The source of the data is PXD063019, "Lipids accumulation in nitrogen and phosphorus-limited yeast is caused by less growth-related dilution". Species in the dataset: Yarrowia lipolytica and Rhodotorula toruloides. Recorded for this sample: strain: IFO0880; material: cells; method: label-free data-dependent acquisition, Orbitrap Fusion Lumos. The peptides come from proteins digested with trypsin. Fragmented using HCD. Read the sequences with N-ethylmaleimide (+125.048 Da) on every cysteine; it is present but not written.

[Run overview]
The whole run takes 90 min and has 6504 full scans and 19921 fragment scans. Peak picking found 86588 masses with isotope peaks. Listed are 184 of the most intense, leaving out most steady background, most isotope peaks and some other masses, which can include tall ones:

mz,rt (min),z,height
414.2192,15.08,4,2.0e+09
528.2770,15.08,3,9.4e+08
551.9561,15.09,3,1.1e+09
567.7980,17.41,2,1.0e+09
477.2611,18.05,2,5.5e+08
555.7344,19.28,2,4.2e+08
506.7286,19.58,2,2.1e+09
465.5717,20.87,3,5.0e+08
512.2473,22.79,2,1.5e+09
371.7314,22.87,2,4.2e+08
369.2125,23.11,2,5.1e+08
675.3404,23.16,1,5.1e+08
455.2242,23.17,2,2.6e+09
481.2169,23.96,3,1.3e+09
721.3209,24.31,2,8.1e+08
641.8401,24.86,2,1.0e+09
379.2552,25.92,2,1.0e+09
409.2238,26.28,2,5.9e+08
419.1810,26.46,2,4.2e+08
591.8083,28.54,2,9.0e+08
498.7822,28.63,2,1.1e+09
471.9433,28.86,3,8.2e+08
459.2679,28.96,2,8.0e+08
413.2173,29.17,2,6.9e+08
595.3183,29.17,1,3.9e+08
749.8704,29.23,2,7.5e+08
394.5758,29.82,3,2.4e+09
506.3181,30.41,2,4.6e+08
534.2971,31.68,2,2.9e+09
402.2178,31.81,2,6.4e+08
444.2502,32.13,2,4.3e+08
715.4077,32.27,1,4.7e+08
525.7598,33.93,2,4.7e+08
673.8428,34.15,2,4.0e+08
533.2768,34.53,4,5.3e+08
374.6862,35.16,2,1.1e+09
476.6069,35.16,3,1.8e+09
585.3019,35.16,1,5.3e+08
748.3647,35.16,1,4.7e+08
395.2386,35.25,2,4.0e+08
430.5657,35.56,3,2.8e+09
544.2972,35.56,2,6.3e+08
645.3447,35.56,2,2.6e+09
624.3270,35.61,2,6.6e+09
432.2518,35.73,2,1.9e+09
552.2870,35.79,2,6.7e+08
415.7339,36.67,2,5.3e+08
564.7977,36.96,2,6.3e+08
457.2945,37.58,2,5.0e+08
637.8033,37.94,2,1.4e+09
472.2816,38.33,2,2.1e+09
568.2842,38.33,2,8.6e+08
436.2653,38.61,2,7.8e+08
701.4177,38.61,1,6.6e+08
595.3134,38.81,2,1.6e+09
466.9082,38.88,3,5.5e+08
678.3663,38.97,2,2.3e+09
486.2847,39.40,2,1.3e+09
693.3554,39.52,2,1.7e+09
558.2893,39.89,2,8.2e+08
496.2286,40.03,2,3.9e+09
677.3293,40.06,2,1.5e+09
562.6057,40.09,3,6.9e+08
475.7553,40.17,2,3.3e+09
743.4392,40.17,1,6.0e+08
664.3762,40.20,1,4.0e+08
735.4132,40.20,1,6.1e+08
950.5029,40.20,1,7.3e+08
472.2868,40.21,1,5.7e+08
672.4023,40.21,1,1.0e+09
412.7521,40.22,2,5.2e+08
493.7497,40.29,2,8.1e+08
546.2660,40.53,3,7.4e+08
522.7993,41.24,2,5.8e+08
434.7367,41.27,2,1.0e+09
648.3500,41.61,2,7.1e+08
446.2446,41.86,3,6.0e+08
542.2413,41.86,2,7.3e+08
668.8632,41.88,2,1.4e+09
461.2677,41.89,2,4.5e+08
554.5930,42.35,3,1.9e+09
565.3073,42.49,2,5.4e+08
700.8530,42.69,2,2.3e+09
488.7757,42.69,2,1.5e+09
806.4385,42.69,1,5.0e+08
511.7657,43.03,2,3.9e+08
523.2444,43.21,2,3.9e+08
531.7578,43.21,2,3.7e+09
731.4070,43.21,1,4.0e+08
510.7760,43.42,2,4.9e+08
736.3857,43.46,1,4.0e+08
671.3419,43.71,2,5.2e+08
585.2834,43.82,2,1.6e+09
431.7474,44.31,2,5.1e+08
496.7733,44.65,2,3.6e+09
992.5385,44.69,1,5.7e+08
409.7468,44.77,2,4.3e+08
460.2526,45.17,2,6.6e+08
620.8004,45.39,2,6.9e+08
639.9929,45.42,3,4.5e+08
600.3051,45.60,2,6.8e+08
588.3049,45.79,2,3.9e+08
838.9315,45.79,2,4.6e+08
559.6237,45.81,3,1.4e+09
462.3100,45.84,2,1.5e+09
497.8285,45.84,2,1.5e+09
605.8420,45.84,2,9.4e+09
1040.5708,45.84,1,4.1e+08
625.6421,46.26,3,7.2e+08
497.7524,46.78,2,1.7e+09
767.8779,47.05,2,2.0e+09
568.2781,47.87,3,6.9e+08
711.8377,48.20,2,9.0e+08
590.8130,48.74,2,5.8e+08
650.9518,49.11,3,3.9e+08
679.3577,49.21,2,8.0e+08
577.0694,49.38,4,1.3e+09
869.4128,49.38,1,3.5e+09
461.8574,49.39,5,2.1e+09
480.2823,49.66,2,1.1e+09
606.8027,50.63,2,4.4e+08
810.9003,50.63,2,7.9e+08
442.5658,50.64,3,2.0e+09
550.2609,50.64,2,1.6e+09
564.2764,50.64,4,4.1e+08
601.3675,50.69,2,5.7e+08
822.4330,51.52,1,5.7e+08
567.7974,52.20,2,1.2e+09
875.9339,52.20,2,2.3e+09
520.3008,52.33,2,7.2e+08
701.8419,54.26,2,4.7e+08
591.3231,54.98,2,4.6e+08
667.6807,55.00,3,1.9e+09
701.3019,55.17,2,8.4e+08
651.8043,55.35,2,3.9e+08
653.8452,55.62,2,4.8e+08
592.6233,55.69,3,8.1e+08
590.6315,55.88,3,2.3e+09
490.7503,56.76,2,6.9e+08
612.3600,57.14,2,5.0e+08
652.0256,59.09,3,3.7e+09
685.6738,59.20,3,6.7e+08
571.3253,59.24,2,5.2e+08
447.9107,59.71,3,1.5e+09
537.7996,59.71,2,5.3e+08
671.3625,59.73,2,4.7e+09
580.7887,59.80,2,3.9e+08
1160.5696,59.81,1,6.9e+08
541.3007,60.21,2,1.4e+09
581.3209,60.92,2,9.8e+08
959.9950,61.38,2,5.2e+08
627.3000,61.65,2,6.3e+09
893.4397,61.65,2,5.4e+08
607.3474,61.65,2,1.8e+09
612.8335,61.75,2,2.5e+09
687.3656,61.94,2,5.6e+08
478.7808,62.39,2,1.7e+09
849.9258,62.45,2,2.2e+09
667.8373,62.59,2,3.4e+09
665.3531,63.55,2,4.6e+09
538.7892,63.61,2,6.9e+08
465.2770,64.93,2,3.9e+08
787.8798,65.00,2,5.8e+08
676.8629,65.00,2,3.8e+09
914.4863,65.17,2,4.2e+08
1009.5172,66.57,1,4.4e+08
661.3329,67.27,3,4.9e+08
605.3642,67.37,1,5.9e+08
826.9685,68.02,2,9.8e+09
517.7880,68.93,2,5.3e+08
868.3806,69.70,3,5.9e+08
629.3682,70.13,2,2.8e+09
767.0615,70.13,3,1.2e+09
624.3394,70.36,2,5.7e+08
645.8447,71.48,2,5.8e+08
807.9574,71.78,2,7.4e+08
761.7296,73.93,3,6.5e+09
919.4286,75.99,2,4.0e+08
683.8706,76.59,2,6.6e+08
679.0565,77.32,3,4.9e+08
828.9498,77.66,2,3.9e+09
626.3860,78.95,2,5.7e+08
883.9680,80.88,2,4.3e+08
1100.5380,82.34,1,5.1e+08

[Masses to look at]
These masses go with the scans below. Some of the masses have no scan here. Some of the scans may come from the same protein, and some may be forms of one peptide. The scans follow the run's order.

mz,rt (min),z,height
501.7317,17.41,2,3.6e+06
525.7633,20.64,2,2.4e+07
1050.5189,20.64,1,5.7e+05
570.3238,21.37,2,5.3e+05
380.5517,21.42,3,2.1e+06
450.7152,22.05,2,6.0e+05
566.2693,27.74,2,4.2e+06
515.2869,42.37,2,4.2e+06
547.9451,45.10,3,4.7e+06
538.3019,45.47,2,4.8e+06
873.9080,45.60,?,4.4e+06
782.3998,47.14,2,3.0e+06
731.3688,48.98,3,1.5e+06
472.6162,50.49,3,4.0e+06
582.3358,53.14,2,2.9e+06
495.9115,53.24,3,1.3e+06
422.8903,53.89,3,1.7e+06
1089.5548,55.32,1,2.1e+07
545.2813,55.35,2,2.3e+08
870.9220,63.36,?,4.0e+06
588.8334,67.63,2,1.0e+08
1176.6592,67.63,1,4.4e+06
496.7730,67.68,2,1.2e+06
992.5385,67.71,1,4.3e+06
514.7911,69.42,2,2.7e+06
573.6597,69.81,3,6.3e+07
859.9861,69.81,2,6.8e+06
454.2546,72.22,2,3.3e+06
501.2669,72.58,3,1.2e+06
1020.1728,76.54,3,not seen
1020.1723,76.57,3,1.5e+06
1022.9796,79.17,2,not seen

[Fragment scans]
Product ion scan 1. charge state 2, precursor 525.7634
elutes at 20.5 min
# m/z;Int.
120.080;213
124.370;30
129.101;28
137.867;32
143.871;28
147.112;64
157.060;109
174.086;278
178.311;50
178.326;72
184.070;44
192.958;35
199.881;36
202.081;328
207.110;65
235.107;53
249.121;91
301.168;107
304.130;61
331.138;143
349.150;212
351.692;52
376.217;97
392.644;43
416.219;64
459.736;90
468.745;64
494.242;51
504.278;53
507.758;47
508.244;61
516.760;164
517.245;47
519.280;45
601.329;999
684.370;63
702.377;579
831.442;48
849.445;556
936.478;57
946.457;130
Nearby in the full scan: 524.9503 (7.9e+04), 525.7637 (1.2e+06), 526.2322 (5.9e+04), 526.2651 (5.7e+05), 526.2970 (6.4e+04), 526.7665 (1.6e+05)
Likeliest peptide: NSFTPQTQK (confident)
Fragment annotation: [(120.080, "imm(F)"), (129.101, "y_1-H2O"), (147.112, "y_1"), (174.086, "a_2"), (184.070, "b_2-H2O"), (202.081, "b_2"), (235.107, "int SF"), (249.121, "int FT"), (301.168, "y_5^2+"), (331.138, "b_3-H2O"), (349.150, "b_3"), (351.692, "y_6^2+"), (376.217, "y_3"), (416.219, "y_7-H2O^2+"), (459.736, "y_8-H2O^2+"), (468.745, "y_8^2+"), (504.278, "y_4"), (516.760, "precursor-H2O^2+"), (517.245, "precursor-NH3^2+"), (601.329, "y_5"), (684.370, "y_6-H2O"), (702.377, "y_6"), (831.442, "y_7-H2O"), (849.445, "y_7"), (936.478, "y_8")]

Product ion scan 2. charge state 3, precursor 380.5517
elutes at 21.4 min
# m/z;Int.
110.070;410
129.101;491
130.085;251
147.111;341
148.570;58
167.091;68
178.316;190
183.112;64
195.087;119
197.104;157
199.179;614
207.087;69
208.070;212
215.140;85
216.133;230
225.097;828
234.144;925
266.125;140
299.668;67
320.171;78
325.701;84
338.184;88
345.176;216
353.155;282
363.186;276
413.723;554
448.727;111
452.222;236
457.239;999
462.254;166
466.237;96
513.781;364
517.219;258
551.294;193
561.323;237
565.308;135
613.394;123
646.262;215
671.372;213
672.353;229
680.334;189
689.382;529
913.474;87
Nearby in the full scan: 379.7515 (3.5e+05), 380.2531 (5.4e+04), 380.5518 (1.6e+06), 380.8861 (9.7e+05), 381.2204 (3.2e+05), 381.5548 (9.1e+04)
Likeliest peptide: LISHQVVESK (confident)
Fragment annotation: [(110.070, "imm(H)"), (129.101, "y_1-H2O"), (130.085, "y_1-NH3"), (147.111, "y_1"), (197.104, "int SH-CO"), (199.179, "a_2"), (207.087, "int SH-H2O"), (216.133, "y_2-H2O"), (225.097, "int SH"), (234.144, "y_2"), (266.125, "int HQ"), (320.171, "int ISH-H2O"), (338.184, "int ISH"), (345.176, "y_3-H2O"), (353.155, "int SHQ"), (363.186, "y_3"), (413.723, "y_7^2+"), (448.727, "y_8-NH3^2+"), (452.222, "int SHQV"), (457.239, "y_8^2+"), (462.254, "y_4"), (466.237, "int ISHQ"), (513.781, "y_9^2+"), (561.323, "y_5"), (671.372, "y_6-H2O"), (672.353, "y_6-NH3"), (689.382, "y_6"), (913.474, "y_8")]

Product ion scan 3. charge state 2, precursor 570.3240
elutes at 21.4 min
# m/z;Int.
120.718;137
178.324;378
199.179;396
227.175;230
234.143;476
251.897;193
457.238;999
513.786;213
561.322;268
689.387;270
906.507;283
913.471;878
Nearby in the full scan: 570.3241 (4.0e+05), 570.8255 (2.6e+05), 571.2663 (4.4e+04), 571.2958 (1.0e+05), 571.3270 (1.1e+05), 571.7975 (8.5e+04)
Same neutral mass as scan 2, in a different charge state and at about the same time. Recurring here: that scan's y_2, y_5, y_6, y_8, y_8^2+ and y_9^2+.
Likeliest peptide: LISHQVVESK (probable)
Fragment annotation: [(199.179, "a_2"), (227.175, "b_2"), (234.143, "y_2"), (457.238, "y_8^2+"), (513.786, "y_9^2+"), (561.322, "y_5"), (689.387, "y_6"), (906.507, "b_8"), (913.471, "y_8")]

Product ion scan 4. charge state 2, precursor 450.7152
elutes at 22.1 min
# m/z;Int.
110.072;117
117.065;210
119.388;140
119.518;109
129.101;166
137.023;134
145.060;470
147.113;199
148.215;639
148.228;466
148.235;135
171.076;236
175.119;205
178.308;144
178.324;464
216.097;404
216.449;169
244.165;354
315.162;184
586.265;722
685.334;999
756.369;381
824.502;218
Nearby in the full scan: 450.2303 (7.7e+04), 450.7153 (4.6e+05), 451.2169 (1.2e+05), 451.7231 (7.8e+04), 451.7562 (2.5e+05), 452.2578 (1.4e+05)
Likeliest peptide: SGAVCNPK (confident)
Fragment annotation: [(117.065, "a_2"), (129.101, "y_1-H2O"), (145.060, "b_2"), (147.113, "y_1"), (216.097, "b_3"), (244.165, "y_2"), (315.162, "b_4"), (586.265, "y_4"), (685.334, "y_5"), (756.369, "y_6")]

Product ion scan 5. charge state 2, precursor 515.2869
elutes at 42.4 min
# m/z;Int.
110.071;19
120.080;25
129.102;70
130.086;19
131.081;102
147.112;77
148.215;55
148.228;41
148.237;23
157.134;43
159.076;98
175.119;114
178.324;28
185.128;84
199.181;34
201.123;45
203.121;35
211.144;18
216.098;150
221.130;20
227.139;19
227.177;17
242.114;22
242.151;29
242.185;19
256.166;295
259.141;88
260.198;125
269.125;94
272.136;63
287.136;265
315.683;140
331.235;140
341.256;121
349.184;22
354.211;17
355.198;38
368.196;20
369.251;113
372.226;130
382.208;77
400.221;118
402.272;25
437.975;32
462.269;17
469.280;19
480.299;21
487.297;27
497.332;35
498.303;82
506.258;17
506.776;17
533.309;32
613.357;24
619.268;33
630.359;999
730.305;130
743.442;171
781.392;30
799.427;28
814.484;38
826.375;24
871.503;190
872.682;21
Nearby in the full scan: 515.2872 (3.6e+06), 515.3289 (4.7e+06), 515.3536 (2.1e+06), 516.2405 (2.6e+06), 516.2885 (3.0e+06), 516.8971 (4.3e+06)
Likeliest peptide: SAGALPALSSR (confident)
Fragment annotation: [(131.081, "a_2"), (157.134, "int AL-CO"), (159.076, "b_2"), (175.119, "y_1"), (185.128, "int AL"), (201.123, "int LS"), (211.144, "int LP"), (216.098, "b_3"), (242.151, "int GAL"), (259.141, "a_4"), (269.125, "b_4-H2O"), (287.136, "b_4"), (315.683, "y_6^2+"), (349.184, "y_3"), (372.226, "y_7^2+"), (382.208, "b_5-H2O"), (400.221, "b_5"), (462.269, "y_4"), (506.776, "precursor-NH3^2+"), (533.309, "y_5"), (630.359, "y_6"), (743.442, "y_7"), (814.484, "y_8"), (871.503, "y_9")]

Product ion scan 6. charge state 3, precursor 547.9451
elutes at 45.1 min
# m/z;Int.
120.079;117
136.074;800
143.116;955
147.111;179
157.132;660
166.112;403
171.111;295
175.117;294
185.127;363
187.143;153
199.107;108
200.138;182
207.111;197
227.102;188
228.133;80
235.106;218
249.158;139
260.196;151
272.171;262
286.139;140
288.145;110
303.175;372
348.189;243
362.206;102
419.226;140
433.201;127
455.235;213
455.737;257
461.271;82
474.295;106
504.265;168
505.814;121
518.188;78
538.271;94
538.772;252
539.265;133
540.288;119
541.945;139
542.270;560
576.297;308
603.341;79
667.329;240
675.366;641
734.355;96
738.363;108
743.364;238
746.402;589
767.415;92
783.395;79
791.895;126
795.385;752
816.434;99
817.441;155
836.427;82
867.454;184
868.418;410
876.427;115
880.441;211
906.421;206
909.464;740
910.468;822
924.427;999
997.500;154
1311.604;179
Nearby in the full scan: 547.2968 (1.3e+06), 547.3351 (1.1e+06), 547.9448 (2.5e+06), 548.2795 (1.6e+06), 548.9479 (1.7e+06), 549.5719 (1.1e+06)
Likeliest peptide: RGFFGFASSQPERR (possible)
Fragment annotation: [(120.079, "imm(F)"), (166.112, "y_2^2+"), (175.117, "y_1"), (539.265, "y_9^2+"), (540.288, "y_4-NH3"), (541.945, "precursor-H2O^3+"), (542.270, "precursor-NH3^3+"), (734.355, "b_13^2+"), (743.364, "y_13^2+"), (783.395, "b_7"), (1311.604, "b_12")]
Probable co-eluting peptide: ALYAVDVAGSK/2 at m/z 547.30, with y_1 147.111, b_2 185.127, b_3 348.189, b_4 419.226, y_5 461.271, y_6 576.297, y_7 675.366, y_8 746.402, y_9 909.464

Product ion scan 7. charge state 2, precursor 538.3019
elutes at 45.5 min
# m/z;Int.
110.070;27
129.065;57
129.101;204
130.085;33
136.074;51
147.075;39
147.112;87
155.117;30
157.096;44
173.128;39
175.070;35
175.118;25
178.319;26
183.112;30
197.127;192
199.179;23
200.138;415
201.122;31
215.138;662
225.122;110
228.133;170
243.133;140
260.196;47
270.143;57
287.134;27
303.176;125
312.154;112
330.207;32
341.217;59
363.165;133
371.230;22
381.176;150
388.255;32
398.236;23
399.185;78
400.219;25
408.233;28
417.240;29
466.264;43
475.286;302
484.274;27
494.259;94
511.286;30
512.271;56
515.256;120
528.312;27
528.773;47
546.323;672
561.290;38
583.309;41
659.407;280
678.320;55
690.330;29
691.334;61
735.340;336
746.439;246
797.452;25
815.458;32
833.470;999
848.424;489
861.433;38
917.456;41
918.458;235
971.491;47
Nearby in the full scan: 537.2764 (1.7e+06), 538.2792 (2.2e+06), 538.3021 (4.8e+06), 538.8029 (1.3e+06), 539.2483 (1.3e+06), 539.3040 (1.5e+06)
Likeliest peptide: EISSLASQIK (confident)
Fragment annotation: [(129.101, "y_1-H2O"), (130.085, "y_1-NH3"), (147.075, "int SS-CO"), (147.112, "y_1"), (173.128, "int IS-CO"), (175.070, "int SS"), (183.112, "int IS-H2O"), (201.122, "int IS"), (215.138, "a_2"), (225.122, "b_2-H2O"), (243.133, "b_2"), (260.196, "y_2"), (287.134, "int ASQ"), (312.154, "b_3-H2O"), (330.207, "y_6^2+"), (371.230, "y_3-NH3"), (388.255, "y_3"), (399.185, "b_4-H2O"), (400.219, "int LASQ"), (408.233, "y_8-H2O^2+"), (417.240, "y_8^2+"), (475.286, "y_4"), (512.271, "b_5-H2O"), (528.312, "y_5-H2O"), (546.323, "y_5"), (583.309, "b_6-H2O"), (659.407, "y_6"), (746.439, "y_7"), (815.458, "y_8-H2O"), (833.470, "y_8")]

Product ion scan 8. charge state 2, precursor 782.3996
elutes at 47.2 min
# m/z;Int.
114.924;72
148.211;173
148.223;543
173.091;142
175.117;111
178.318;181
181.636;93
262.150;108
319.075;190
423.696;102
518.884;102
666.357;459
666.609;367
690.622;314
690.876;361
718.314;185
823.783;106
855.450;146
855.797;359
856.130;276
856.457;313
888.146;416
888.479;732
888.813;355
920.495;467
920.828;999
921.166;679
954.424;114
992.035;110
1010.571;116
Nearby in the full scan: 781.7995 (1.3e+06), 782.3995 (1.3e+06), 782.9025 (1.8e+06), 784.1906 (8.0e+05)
Likeliest peptide: unassigned

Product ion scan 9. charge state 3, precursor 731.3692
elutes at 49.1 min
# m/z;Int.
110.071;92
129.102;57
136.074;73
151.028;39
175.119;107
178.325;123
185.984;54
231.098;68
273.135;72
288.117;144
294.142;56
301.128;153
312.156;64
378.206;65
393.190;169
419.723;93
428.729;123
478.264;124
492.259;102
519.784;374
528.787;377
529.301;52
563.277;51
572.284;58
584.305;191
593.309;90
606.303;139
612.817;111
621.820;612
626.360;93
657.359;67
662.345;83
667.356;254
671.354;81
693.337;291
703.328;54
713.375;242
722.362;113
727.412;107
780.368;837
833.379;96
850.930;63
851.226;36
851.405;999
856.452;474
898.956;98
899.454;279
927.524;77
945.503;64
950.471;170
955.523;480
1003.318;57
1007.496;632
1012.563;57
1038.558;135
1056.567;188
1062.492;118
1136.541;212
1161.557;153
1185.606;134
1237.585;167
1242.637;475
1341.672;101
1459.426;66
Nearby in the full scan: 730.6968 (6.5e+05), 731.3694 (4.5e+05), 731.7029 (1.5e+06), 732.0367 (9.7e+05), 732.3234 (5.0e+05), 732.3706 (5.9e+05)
Likeliest peptide: RPLSTATEVTEGVASSNVSMR (confident)
Fragment annotation: [(175.119, "y_1"), (231.098, "int TE"), (288.117, "int TEG"), (393.190, "y_3"), (419.723, "b_8-H2O^2+"), (428.729, "b_8^2+"), (478.264, "b_9^2+"), (492.259, "y_4"), (519.784, "b_10-H2O^2+"), (528.787, "b_10^2+"), (584.305, "b_11-H2O^2+"), (593.309, "b_11^2+"), (606.303, "y_5"), (612.817, "b_12-H2O^2+"), (621.820, "b_12^2+"), (626.360, "b_6"), (662.345, "b_13-H2O^2+"), (671.354, "b_13^2+"), (693.337, "y_6"), (727.412, "b_7"), (780.368, "y_7"), (850.930, "b_17^2+"), (851.405, "y_8"), (856.452, "b_8"), (927.524, "a_9"), (950.471, "y_9"), (955.523, "b_9"), (1007.496, "y_10"), (1038.558, "b_10-H2O"), (1056.567, "b_10"), (1136.541, "y_11"), (1185.606, "b_11"), (1237.585, "y_12"), (1242.637, "b_12")]

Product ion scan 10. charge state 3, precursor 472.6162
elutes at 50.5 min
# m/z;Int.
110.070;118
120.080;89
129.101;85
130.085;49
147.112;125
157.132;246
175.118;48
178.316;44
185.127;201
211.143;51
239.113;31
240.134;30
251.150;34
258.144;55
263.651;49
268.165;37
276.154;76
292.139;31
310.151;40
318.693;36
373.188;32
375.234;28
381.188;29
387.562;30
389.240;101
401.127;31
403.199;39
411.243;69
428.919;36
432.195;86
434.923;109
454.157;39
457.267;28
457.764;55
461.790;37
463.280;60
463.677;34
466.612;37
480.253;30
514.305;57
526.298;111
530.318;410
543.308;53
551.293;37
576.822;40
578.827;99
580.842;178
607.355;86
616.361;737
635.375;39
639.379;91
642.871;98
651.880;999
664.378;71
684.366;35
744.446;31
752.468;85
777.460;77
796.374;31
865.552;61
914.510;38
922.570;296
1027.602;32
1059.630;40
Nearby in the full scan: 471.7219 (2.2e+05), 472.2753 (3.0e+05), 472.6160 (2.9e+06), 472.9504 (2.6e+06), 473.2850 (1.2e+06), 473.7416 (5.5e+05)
Likeliest peptide: LAATHGLLLHLEK (confident)
Fragment annotation: [(110.070, "imm(H)"), (129.101, "y_1-H2O"), (130.085, "y_1-NH3"), (147.112, "y_1"), (157.132, "a_2"), (185.127, "b_2"), (239.113, "int TH"), (251.150, "int LH"), (258.144, "y_2-H2O"), (263.651, "y_4^2+"), (276.154, "y_2"), (292.139, "int ATH-H2O"), (310.151, "int ATH"), (381.188, "int AATH"), (387.562, "y_10^3+"), (389.240, "y_3"), (411.243, "y_11^3+"), (434.923, "y_12^3+"), (461.790, "y_8^2+"), (466.612, "precursor-H2O^3+"), (514.305, "b_10^2+"), (526.298, "y_4"), (530.318, "y_9^2+"), (551.293, "b_6"), (580.842, "y_10^2+"), (607.355, "y_11-H2O^2+"), (616.361, "y_11^2+"), (635.375, "b_12^2+"), (639.379, "y_5"), (642.871, "y_12-H2O^2+"), (651.880, "y_12^2+"), (664.378, "b_7"), (752.468, "y_6"), (777.460, "b_8"), (865.552, "y_7"), (922.570, "y_8"), (1027.602, "b_10"), (1059.630, "y_9")]

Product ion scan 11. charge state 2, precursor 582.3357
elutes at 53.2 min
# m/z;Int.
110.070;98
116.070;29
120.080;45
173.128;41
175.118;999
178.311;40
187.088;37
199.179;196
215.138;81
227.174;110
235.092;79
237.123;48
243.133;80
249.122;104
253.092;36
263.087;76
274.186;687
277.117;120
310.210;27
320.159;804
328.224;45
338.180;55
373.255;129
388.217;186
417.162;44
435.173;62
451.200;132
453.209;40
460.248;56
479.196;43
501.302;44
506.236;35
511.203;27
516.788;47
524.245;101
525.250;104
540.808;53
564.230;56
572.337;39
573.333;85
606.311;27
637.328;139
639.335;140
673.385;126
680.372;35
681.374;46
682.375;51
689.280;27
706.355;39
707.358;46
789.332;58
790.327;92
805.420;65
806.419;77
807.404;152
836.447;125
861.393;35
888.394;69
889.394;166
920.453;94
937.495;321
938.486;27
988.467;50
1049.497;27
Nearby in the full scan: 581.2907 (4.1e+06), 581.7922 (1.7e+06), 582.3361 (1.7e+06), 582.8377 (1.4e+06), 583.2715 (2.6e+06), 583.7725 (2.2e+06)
Likeliest peptide: LLTYTALPSGK (confident)
Fragment annotation: [(199.179, "a_2"), (227.174, "b_2"), (310.210, "b_3-H2O"), (328.224, "b_3"), (388.217, "y_4"), (460.248, "y_9-H2O^2+"), (501.302, "y_5"), (516.788, "y_10-H2O^2+"), (572.337, "y_6"), (573.333, "precursor-H2O^2+"), (673.385, "y_7"), (836.447, "y_8"), (937.495, "y_9")]

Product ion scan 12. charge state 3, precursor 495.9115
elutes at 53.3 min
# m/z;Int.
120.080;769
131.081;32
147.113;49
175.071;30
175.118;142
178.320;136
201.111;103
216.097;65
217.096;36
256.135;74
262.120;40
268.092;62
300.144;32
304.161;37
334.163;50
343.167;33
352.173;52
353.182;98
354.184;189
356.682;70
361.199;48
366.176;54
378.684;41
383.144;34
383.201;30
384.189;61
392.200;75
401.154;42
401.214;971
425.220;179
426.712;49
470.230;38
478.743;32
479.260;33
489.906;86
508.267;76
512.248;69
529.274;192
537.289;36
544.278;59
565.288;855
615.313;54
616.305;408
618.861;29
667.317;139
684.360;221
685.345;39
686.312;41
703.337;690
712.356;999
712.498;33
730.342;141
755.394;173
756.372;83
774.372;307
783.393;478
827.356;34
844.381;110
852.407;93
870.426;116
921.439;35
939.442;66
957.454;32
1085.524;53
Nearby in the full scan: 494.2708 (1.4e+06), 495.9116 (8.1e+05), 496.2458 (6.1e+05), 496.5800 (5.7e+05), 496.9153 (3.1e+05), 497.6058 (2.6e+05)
Likeliest peptide: RGFFGFASSQPER (confident)
Fragment annotation: [(120.080, "imm(F)"), (175.071, "int SS"), (175.118, "y_1"), (201.111, "y_3^2+"), (216.097, "int SQ"), (256.135, "y_4-H2O^2+"), (300.144, "y_5-NH3^2+"), (304.161, "y_2"), (343.167, "y_6-H2O^2+"), (352.173, "y_6^2+"), (356.682, "b_6^2+"), (361.199, "b_3"), (378.684, "y_7-H2O^2+"), (383.201, "y_3-H2O"), (384.189, "y_3-NH3"), (392.200, "b_7^2+"), (401.214, "y_3"), (426.712, "b_8-H2O^2+"), (470.230, "b_9-H2O^2+"), (489.906, "precursor-H2O^3+"), (508.267, "b_4"), (512.248, "y_4-NH3"), (529.274, "y_4"), (537.289, "a_5"), (565.288, "b_5"), (616.305, "y_5"), (684.360, "a_6"), (686.312, "y_6-NH3"), (703.337, "y_6"), (712.356, "b_6"), (755.394, "a_7"), (774.372, "y_7"), (783.393, "b_7"), (852.407, "b_8-H2O"), (870.426, "b_8"), (921.439, "y_8"), (939.442, "b_9-H2O"), (957.454, "b_9"), (1085.524, "b_10")]

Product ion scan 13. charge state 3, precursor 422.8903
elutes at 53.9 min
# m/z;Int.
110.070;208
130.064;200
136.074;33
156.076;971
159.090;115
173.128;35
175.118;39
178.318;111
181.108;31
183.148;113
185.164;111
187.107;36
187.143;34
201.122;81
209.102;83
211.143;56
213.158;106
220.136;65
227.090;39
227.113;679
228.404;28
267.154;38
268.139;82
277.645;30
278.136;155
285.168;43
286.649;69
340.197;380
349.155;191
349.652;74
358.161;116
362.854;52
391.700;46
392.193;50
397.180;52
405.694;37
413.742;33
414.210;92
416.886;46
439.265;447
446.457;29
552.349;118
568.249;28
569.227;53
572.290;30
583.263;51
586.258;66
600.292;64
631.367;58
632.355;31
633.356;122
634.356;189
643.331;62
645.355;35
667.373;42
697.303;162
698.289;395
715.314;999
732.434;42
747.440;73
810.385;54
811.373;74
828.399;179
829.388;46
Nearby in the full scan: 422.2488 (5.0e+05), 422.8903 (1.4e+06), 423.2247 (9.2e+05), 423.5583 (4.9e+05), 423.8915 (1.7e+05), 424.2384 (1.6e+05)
Likeliest peptide: QREWDIVIAH (confident)
Fragment annotation: [(110.070, "imm(H)"), (156.076, "y_1"), (159.090, "imm(W)"), (185.164, "int IV-CO"), (209.102, "y_2-H2O"), (213.158, "int IV"), (220.136, "y_4^2+"), (227.113, "y_2"), (267.154, "b_2-H2O"), (268.139, "b_2-NH3"), (285.168, "b_2"), (340.197, "y_3"), (349.155, "b_5-H2O^2+"), (349.652, "b_5-NH3^2+"), (358.161, "b_5^2+"), (397.180, "b_3-NH3"), (405.694, "b_6-H2O^2+"), (414.210, "b_3"), (416.886, "precursor-H2O^3+"), (439.265, "y_4"), (552.349, "y_5"), (572.290, "a_4"), (583.263, "b_4-NH3"), (600.292, "b_4"), (667.373, "y_6"), (697.303, "b_5-H2O"), (698.289, "b_5-NH3"), (715.314, "b_5"), (810.385, "b_6-H2O"), (811.373, "b_6-NH3"), (828.399, "b_6")]

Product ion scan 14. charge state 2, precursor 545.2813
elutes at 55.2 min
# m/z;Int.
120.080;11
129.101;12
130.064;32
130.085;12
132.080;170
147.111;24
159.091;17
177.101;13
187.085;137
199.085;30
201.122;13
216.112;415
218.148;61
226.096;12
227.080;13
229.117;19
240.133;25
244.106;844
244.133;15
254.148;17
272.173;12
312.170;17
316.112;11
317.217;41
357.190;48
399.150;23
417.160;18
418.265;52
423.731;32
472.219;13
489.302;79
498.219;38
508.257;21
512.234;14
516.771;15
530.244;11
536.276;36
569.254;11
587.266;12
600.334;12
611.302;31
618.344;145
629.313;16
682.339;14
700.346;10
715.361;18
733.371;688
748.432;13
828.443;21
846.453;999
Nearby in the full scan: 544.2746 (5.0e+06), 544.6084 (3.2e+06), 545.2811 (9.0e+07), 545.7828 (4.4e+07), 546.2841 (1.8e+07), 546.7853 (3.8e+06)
Likeliest peptide: GWLDEATVAK (confident)
Fragment annotation: [(129.101, "y_1-H2O"), (130.085, "y_1-NH3"), (147.111, "y_1"), (159.091, "imm(W)"), (201.122, "y_2-NH3"), (216.112, "a_2"), (218.148, "y_2"), (226.096, "b_2-H2O"), (229.117, "int LD"), (244.106, "b_2"), (316.112, "int DEA"), (317.217, "y_3"), (357.190, "b_3"), (417.160, "int DEAT"), (418.265, "y_4"), (423.731, "y_8^2+"), (472.219, "b_4"), (489.302, "y_5"), (508.257, "y_9-NH3^2+"), (516.771, "y_9^2+"), (536.276, "precursor-H2O^2+"), (600.334, "y_6-H2O"), (618.344, "y_6"), (715.361, "y_7-H2O"), (733.371, "y_7"), (828.443, "y_8-H2O"), (846.453, "y_8")]

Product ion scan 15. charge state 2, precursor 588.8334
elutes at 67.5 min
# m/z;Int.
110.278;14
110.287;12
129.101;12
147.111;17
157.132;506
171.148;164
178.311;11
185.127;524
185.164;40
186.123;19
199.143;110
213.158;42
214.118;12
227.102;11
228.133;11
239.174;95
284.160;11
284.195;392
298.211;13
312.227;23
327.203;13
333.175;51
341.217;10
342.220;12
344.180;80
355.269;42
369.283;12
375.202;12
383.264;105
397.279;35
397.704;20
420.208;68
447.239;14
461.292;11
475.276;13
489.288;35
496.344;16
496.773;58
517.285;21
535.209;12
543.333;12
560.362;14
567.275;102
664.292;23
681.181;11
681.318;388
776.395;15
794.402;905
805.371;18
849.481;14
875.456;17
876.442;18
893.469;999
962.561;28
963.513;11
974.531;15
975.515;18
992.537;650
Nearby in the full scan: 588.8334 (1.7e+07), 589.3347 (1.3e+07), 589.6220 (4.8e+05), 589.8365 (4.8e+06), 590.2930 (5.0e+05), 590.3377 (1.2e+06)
Likeliest peptide: ALVVLNFSGEK (confident)
Fragment annotation: [(129.101, "y_1-H2O"), (147.111, "y_1"), (157.132, "a_2"), (171.148, "int VV-CO"), (185.127, "b_2"), (185.164, "int LV-CO"), (199.143, "int VV"), (213.158, "int LV"), (228.133, "int LN"), (284.195, "b_3"), (312.227, "int LVV"), (327.203, "int VLN"), (333.175, "y_3"), (355.269, "a_4"), (375.202, "int LNF"), (383.264, "b_4"), (397.704, "y_7^2+"), (420.208, "y_4"), (447.239, "y_8^2+"), (496.344, "b_5"), (496.773, "y_9^2+"), (567.275, "y_5"), (664.292, "y_6-NH3"), (681.318, "y_6"), (776.395, "y_7-H2O"), (794.402, "y_7"), (875.456, "y_8-H2O"), (876.442, "y_8-NH3"), (893.469, "y_8"), (974.531, "y_9-H2O"), (975.515, "y_9-NH3"), (992.537, "y_9")]

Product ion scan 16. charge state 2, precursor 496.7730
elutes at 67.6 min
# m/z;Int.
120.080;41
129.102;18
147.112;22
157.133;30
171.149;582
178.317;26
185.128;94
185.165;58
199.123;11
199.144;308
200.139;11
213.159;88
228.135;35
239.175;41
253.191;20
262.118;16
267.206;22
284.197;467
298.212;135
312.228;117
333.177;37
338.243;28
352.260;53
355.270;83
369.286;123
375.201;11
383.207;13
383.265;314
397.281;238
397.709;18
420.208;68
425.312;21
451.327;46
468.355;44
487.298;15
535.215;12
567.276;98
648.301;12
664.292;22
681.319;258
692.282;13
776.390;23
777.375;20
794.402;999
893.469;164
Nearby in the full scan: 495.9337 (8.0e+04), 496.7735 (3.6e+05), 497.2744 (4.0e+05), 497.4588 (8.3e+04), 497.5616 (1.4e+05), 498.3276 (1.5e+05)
Compared with scan 15, this peptide measures about 184.12 Da lighter. Recurring here: that scan's y_1, y_3, y_4, y_5, y_6, y_7, y_7^2+ and y_8. Moved by the same mass: scan 15's b_4 to 199.144 (b_2 here), b_5 to 312.228 (b_3 here).
Likeliest peptide: VVLNFSGEK (confident)
Fragment annotation: [(120.080, "imm(F)"), (129.102, "y_1-H2O"), (147.112, "y_1"), (171.149, "a_2"), (185.165, "int VL-CO"), (199.144, "b_2"), (200.139, "int LN-CO"), (213.159, "int VL"), (228.135, "int LN"), (262.118, "int NF"), (312.228, "b_3"), (333.177, "y_3"), (375.201, "int LNF"), (397.709, "y_7^2+"), (420.208, "y_4"), (567.276, "y_5"), (664.292, "y_6-NH3"), (681.319, "y_6"), (776.390, "y_7-H2O"), (777.375, "y_7-NH3"), (794.402, "y_7"), (893.469, "y_8")]

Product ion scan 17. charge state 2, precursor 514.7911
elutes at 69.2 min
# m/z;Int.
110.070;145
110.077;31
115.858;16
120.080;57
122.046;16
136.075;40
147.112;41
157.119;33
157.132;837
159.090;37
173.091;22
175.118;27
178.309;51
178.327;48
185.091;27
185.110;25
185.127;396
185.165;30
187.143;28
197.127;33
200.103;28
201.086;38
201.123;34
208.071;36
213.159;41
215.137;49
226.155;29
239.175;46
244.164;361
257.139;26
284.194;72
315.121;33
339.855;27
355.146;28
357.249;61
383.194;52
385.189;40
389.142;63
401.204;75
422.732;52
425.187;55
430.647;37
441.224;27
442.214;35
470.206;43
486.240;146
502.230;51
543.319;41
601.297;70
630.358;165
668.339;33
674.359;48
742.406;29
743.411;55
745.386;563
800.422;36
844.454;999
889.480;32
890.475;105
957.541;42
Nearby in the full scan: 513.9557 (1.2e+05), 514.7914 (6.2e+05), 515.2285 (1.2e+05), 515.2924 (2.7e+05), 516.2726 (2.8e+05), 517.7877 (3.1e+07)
Likeliest peptide: ALVDSWLPK (confident)
Fragment annotation: [(147.112, "y_1"), (157.132, "a_2"), (159.090, "imm(W)"), (185.127, "b_2"), (185.165, "int LV-CO"), (213.159, "int LV"), (226.155, "y_2-H2O"), (244.164, "y_2"), (284.194, "b_3"), (357.249, "y_3"), (389.142, "int DSW"), (422.732, "y_7^2+"), (502.230, "int DSWL"), (543.319, "y_4"), (630.358, "y_5"), (745.386, "y_6"), (844.454, "y_7"), (957.541, "y_8")]

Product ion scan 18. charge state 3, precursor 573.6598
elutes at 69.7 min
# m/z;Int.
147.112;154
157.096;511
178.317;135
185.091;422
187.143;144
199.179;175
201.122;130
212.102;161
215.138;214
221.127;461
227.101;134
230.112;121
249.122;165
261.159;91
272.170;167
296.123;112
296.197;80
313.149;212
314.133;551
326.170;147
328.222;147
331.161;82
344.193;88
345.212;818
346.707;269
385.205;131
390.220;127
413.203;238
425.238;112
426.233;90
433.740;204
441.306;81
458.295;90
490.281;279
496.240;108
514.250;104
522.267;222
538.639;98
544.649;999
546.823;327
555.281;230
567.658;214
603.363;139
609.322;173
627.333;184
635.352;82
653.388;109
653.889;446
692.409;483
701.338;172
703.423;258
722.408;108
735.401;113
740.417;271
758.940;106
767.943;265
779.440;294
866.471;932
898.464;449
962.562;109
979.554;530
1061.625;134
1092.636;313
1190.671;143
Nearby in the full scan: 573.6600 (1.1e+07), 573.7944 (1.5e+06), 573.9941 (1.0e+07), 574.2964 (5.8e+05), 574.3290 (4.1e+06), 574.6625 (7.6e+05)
Likeliest peptide: SPEVTLLLSSPHIPTK (confident)
Fragment annotation: [(147.112, "y_1"), (157.096, "a_2"), (185.091, "b_2"), (187.143, "int TL-CO"), (201.122, "int VT"), (215.138, "int TL"), (227.101, "int PE"), (296.123, "b_3-H2O"), (314.133, "b_3"), (326.170, "int PEV"), (328.222, "int TLL"), (345.212, "y_3"), (346.707, "y_6^2+"), (385.205, "a_4"), (390.220, "y_7^2+"), (413.203, "b_4"), (433.740, "y_8^2+"), (441.306, "int TLLL"), (458.295, "y_4"), (490.281, "y_9^2+"), (496.240, "b_5-H2O"), (514.250, "b_5"), (544.649, "y_15^3+"), (546.823, "y_10^2+"), (567.658, "precursor-H2O^3+"), (603.363, "y_11^2+"), (609.322, "b_6-H2O"), (627.333, "b_6"), (653.388, "int PEVTLL"), (653.889, "y_12^2+"), (692.409, "y_6"), (703.423, "y_13^2+"), (722.408, "b_7-H2O"), (740.417, "b_7"), (758.940, "y_14-H2O^2+"), (767.943, "y_14^2+"), (779.440, "y_7"), (866.471, "y_8"), (979.554, "y_9"), (1092.636, "y_10")]

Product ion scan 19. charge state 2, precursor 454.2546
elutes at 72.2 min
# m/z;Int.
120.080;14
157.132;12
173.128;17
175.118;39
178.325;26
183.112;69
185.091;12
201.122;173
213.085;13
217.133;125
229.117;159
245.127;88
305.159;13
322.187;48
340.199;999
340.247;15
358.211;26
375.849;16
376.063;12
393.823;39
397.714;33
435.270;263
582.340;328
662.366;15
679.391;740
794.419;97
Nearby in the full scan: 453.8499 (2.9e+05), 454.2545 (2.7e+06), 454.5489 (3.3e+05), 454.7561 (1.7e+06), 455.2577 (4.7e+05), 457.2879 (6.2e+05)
Likeliest peptide: IDPFIFR (confident)
Fragment annotation: [(120.080, "imm(F)"), (175.118, "y_1"), (185.091, "int DP-CO"), (201.122, "a_2"), (213.085, "int DP"), (217.133, "int PF-CO"), (229.117, "b_2"), (245.127, "int PF"), (305.159, "y_2-NH3"), (322.187, "y_2"), (340.199, "y_5^2+"), (358.211, "int PFI"), (397.714, "y_6^2+"), (435.270, "y_3"), (582.340, "y_4"), (662.366, "y_5-NH3"), (679.391, "y_5"), (794.419, "y_6")]

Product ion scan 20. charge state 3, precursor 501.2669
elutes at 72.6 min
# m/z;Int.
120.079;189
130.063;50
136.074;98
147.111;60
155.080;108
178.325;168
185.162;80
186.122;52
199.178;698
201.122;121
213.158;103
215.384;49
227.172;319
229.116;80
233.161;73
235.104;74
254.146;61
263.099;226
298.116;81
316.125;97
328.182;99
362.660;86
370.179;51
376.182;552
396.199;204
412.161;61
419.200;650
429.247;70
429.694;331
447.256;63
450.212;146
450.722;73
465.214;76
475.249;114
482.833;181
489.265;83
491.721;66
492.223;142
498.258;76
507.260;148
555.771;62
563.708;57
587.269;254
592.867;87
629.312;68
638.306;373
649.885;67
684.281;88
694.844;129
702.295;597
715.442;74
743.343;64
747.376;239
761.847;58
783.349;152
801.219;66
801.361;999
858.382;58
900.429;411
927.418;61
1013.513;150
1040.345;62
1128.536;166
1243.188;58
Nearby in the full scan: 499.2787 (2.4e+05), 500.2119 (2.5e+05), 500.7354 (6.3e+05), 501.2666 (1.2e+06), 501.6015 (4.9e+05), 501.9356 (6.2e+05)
Likeliest peptide: ILFDLVVN(deam)HTSDK (confident)
Fragment annotation: [(120.079, "imm(F)"), (147.111, "y_1"), (185.162, "int LV-CO"), (199.178, "a_2"), (201.122, "int DL-CO"), (213.158, "int LV"), (227.172, "b_2"), (229.116, "int DL"), (235.104, "int FD-CO"), (263.099, "int FD"), (328.182, "int DLV"), (376.182, "int LFD"), (450.212, "y_4"), (450.722, "y_8^2+"), (475.249, "int FDLV"), (489.265, "b_4"), (498.258, "y_9-H2O^2+"), (507.260, "y_9^2+"), (555.771, "y_10-H2O^2+"), (587.269, "y_5"), (638.306, "y_11^2+"), (684.281, "y_6-H2O"), (694.844, "y_12^2+"), (702.295, "y_6"), (783.349, "y_7-H2O"), (801.361, "y_7"), (900.429, "y_8"), (1013.513, "y_9"), (1128.536, "y_10")]

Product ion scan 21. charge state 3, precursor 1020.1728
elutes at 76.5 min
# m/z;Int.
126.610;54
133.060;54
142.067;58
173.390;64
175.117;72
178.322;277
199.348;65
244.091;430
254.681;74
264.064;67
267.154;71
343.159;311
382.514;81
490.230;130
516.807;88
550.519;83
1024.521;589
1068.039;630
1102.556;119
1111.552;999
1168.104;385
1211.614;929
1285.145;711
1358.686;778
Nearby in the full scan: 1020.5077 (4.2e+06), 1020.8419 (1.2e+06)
Likeliest peptide: DQVFFSLSSPSTSAAARPALTTSPSFTER (probable)
Fragment annotation: [(175.117, "y_1"), (244.091, "b_2"), (343.159, "b_3"), (490.230, "b_4"), (1024.521, "y_20^2+"), (1068.039, "b_21^2+"), (1102.556, "y_22-H2O^2+"), (1111.552, "y_22^2+"), (1168.104, "y_23^2+"), (1211.614, "y_24^2+"), (1285.145, "y_25^2+"), (1358.686, "y_26^2+")]

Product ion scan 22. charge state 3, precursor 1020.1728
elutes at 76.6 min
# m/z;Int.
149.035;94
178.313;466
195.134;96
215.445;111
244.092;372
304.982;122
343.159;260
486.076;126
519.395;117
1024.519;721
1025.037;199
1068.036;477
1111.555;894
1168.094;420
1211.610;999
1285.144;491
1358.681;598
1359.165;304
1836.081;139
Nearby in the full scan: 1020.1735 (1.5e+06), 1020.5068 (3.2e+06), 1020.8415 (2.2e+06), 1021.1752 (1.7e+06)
Same precursor as scan 21 and at about the same time. Recurring here: scan 21's b_3, b_21^2+, y_20^2+, y_22^2+, y_23^2+, y_24^2+, y_25^2+ and y_26^2+.
Likeliest peptide: DQVFFSLSSPSTSAAARPALTTSPSFTER (probable)
Fragment annotation: [(244.092, "b_2"), (343.159, "b_3"), (1024.519, "y_20^2+"), (1068.036, "b_21^2+"), (1111.555, "y_22^2+"), (1168.094, "y_23^2+"), (1211.610, "y_24^2+"), (1285.144, "y_25^2+"), (1358.681, "y_26^2+")]

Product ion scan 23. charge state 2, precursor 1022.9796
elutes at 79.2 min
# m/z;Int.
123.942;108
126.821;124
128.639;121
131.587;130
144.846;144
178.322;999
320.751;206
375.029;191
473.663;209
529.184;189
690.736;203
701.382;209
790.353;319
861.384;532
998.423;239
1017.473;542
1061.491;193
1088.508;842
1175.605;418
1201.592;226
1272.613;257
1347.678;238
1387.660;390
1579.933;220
Likeliest peptide: SVDENLDAIAGVAGWGEGER (probable)
Fragment annotation: [(790.353, "y_7"), (861.384, "y_8"), (1017.473, "y_10"), (1088.508, "y_11"), (1201.592, "y_12"), (1387.660, "y_14")]

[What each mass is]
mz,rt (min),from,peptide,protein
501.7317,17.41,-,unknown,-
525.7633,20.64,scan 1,NSFTPQTQK,BY PROTMAP: gi|472584014|gb|EMS21630.1| aminocarboxymuconate-semialdehyde decarboxylase [Rhodosporidium toruloides NP11] gi|647400345|emb|CDR45740.1| RHTO0S11e03928g1_1 [Rhodosporidium toruloides] (A0A0K3C812)
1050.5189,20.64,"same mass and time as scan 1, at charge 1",NSFTPQTQK,BY PROTMAP: gi|472584014|gb|EMS21630.1| aminocarboxymuconate-semialdehyde decarboxylase [Rhodosporidium toruloides NP11] gi|647400345|emb|CDR45740.1| RHTO0S11e03928g1_1 [Rhodosporidium toruloides] (A0A0K3C812)
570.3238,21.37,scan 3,LISHQVVESK,protein O-GlcNAc transferase (A0A0K3CHU9)
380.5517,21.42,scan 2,LISHQVVESK,protein O-GlcNAc transferase (A0A0K3CHU9)
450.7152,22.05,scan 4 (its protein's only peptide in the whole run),SGAVCNPK,Disintegrin and metalloproteinase domain-containing protein B (A0A0K3CBW8) (rests on one peptide)
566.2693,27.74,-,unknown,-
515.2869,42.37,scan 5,SAGALPALSSR,BY PROTMAP: gi|472584014|gb|EMS21630.1| aminocarboxymuconate-semialdehyde decarboxylase [Rhodosporidium toruloides NP11] gi|647400345|emb|CDR45740.1| RHTO0S11e03928g1_1 [Rhodosporidium toruloides] (A0A0K3C812)
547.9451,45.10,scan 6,RGFFGFASSQPERR (only a guess),"FGENESH: predicted gene_2.465 protein (A0A0K3CA79), if the peptide is right"
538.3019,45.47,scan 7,EISSLASQIK,protein O-GlcNAc transferase (A0A0K3CHU9)
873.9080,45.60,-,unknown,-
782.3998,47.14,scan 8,unknown,-
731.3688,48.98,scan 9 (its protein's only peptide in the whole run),RPLSTATEVTEGVASSNVSMR,non-specific serine/threonine protein kinase (A0A0K3CNL3) (rests on one peptide)
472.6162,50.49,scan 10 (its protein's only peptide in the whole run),LAATHGLLLHLEK,Beta-lactamase-like protein (A0A0K3CGX1) (rests on one peptide)
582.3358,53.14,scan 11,LLTYTALPSGK,FGENESH: predicted gene_2.465 protein (A0A0K3CA79)
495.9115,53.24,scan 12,RGFFGFASSQPER,FGENESH: predicted gene_2.465 protein (A0A0K3CA79)
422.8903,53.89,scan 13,QREWDIVIAH,FGENESH: predicted gene_2.465 protein (A0A0K3CA79)
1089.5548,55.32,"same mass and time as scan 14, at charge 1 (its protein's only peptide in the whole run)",GWLDEATVAK,Sec14-like protein (A0A511KH67) (rests on one peptide)
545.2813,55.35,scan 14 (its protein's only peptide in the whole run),GWLDEATVAK,Sec14-like protein (A0A511KH67) (rests on one peptide)
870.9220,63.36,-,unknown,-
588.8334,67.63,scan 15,ALVVLNFSGEK,Glycoside hydrolase superfamily (A0A2T0AJ65)
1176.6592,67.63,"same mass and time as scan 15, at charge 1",ALVVLNFSGEK,Glycoside hydrolase superfamily (A0A2T0AJ65)
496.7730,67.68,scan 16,VVLNFSGEK,Glycoside hydrolase superfamily (A0A2T0AJ65)
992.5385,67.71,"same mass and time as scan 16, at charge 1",VVLNFSGEK,Glycoside hydrolase superfamily (A0A2T0AJ65)
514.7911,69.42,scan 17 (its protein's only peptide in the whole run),ALVDSWLPK,Proteophosphoglycan 5 (A0A2T0A0E3) (rests on one peptide)
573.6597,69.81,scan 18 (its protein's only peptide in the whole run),SPEVTLLLSSPHIPTK,Ubiquitin-like domain-containing protein (A0A0K3CVG8) (rests on one peptide)
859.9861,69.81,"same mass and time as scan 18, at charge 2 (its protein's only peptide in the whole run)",SPEVTLLLSSPHIPTK,Ubiquitin-like domain-containing protein (A0A0K3CVG8) (rests on one peptide)
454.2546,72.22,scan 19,IDPFIFR,protein O-GlcNAc transferase (A0A0K3CHU9)
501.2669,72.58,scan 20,ILFDLVVN(deam)HTSDK,Glycoside hydrolase superfamily (A0A2T0AJ65)
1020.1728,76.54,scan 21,DQVFFSLSSPSTSAAARPALTTSPSFTER,protein O-GlcNAc transferase (A0A0K3CHU9)
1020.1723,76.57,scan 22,DQVFFSLSSPSTSAAARPALTTSPSFTER,protein O-GlcNAc transferase (A0A0K3CHU9)
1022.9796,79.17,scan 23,SVDENLDAIAGVAGWGEGER,BY PROTMAP: gi|472584014|gb|EMS21630.1| aminocarboxymuconate-semialdehyde decarboxylase [Rhodosporidium toruloides NP11] gi|647400345|emb|CDR45740.1| RHTO0S11e03928g1_1 [Rhodosporidium toruloides] (A0A0K3C812)

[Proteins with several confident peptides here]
- Scans 1, 5 and 23: 3 peptides of BY PROTMAP: gi|472584014|gb|EMS21630.1| aminocarboxymuconate-semialdehyde decarboxylase [Rhodosporidium toruloides NP11] gi|647400345|emb|CDR45740.1| RHTO0S11e03928g1_1 [Rhodosporidium toruloides] (FGENESH: predicted gene_3.151, A0A0K3C812). These scans cover residues 127-135, 257-267 and 375-394 of its 410 residues.
- Scans 2, 3, 7, 19, 21 and 22: 4 peptides of protein O-GlcNAc transferase (FGENESH: predicted gene_9.446, A0A0K3CHU9). These scans cover residues 359-397, 407-416 and 1770-1776 of its 2015 residues.
- Scans 11, 12 and 13: 3 peptides of FGENESH: predicted gene_2.465 protein (FGENESH: predicted gene_2.465, A0A0K3CA79). These scans cover residues 259-268, 447-459 and 486-496 of its 1129 residues. Scan 6 may belong here too.
- Scans 15, 16 and 20: 3 peptides of Glycoside hydrolase superfamily (AAT19DRAFT_9135, A0A2T0AJ65). These scans cover residues 105-117 and 540-550 of its 589 residues.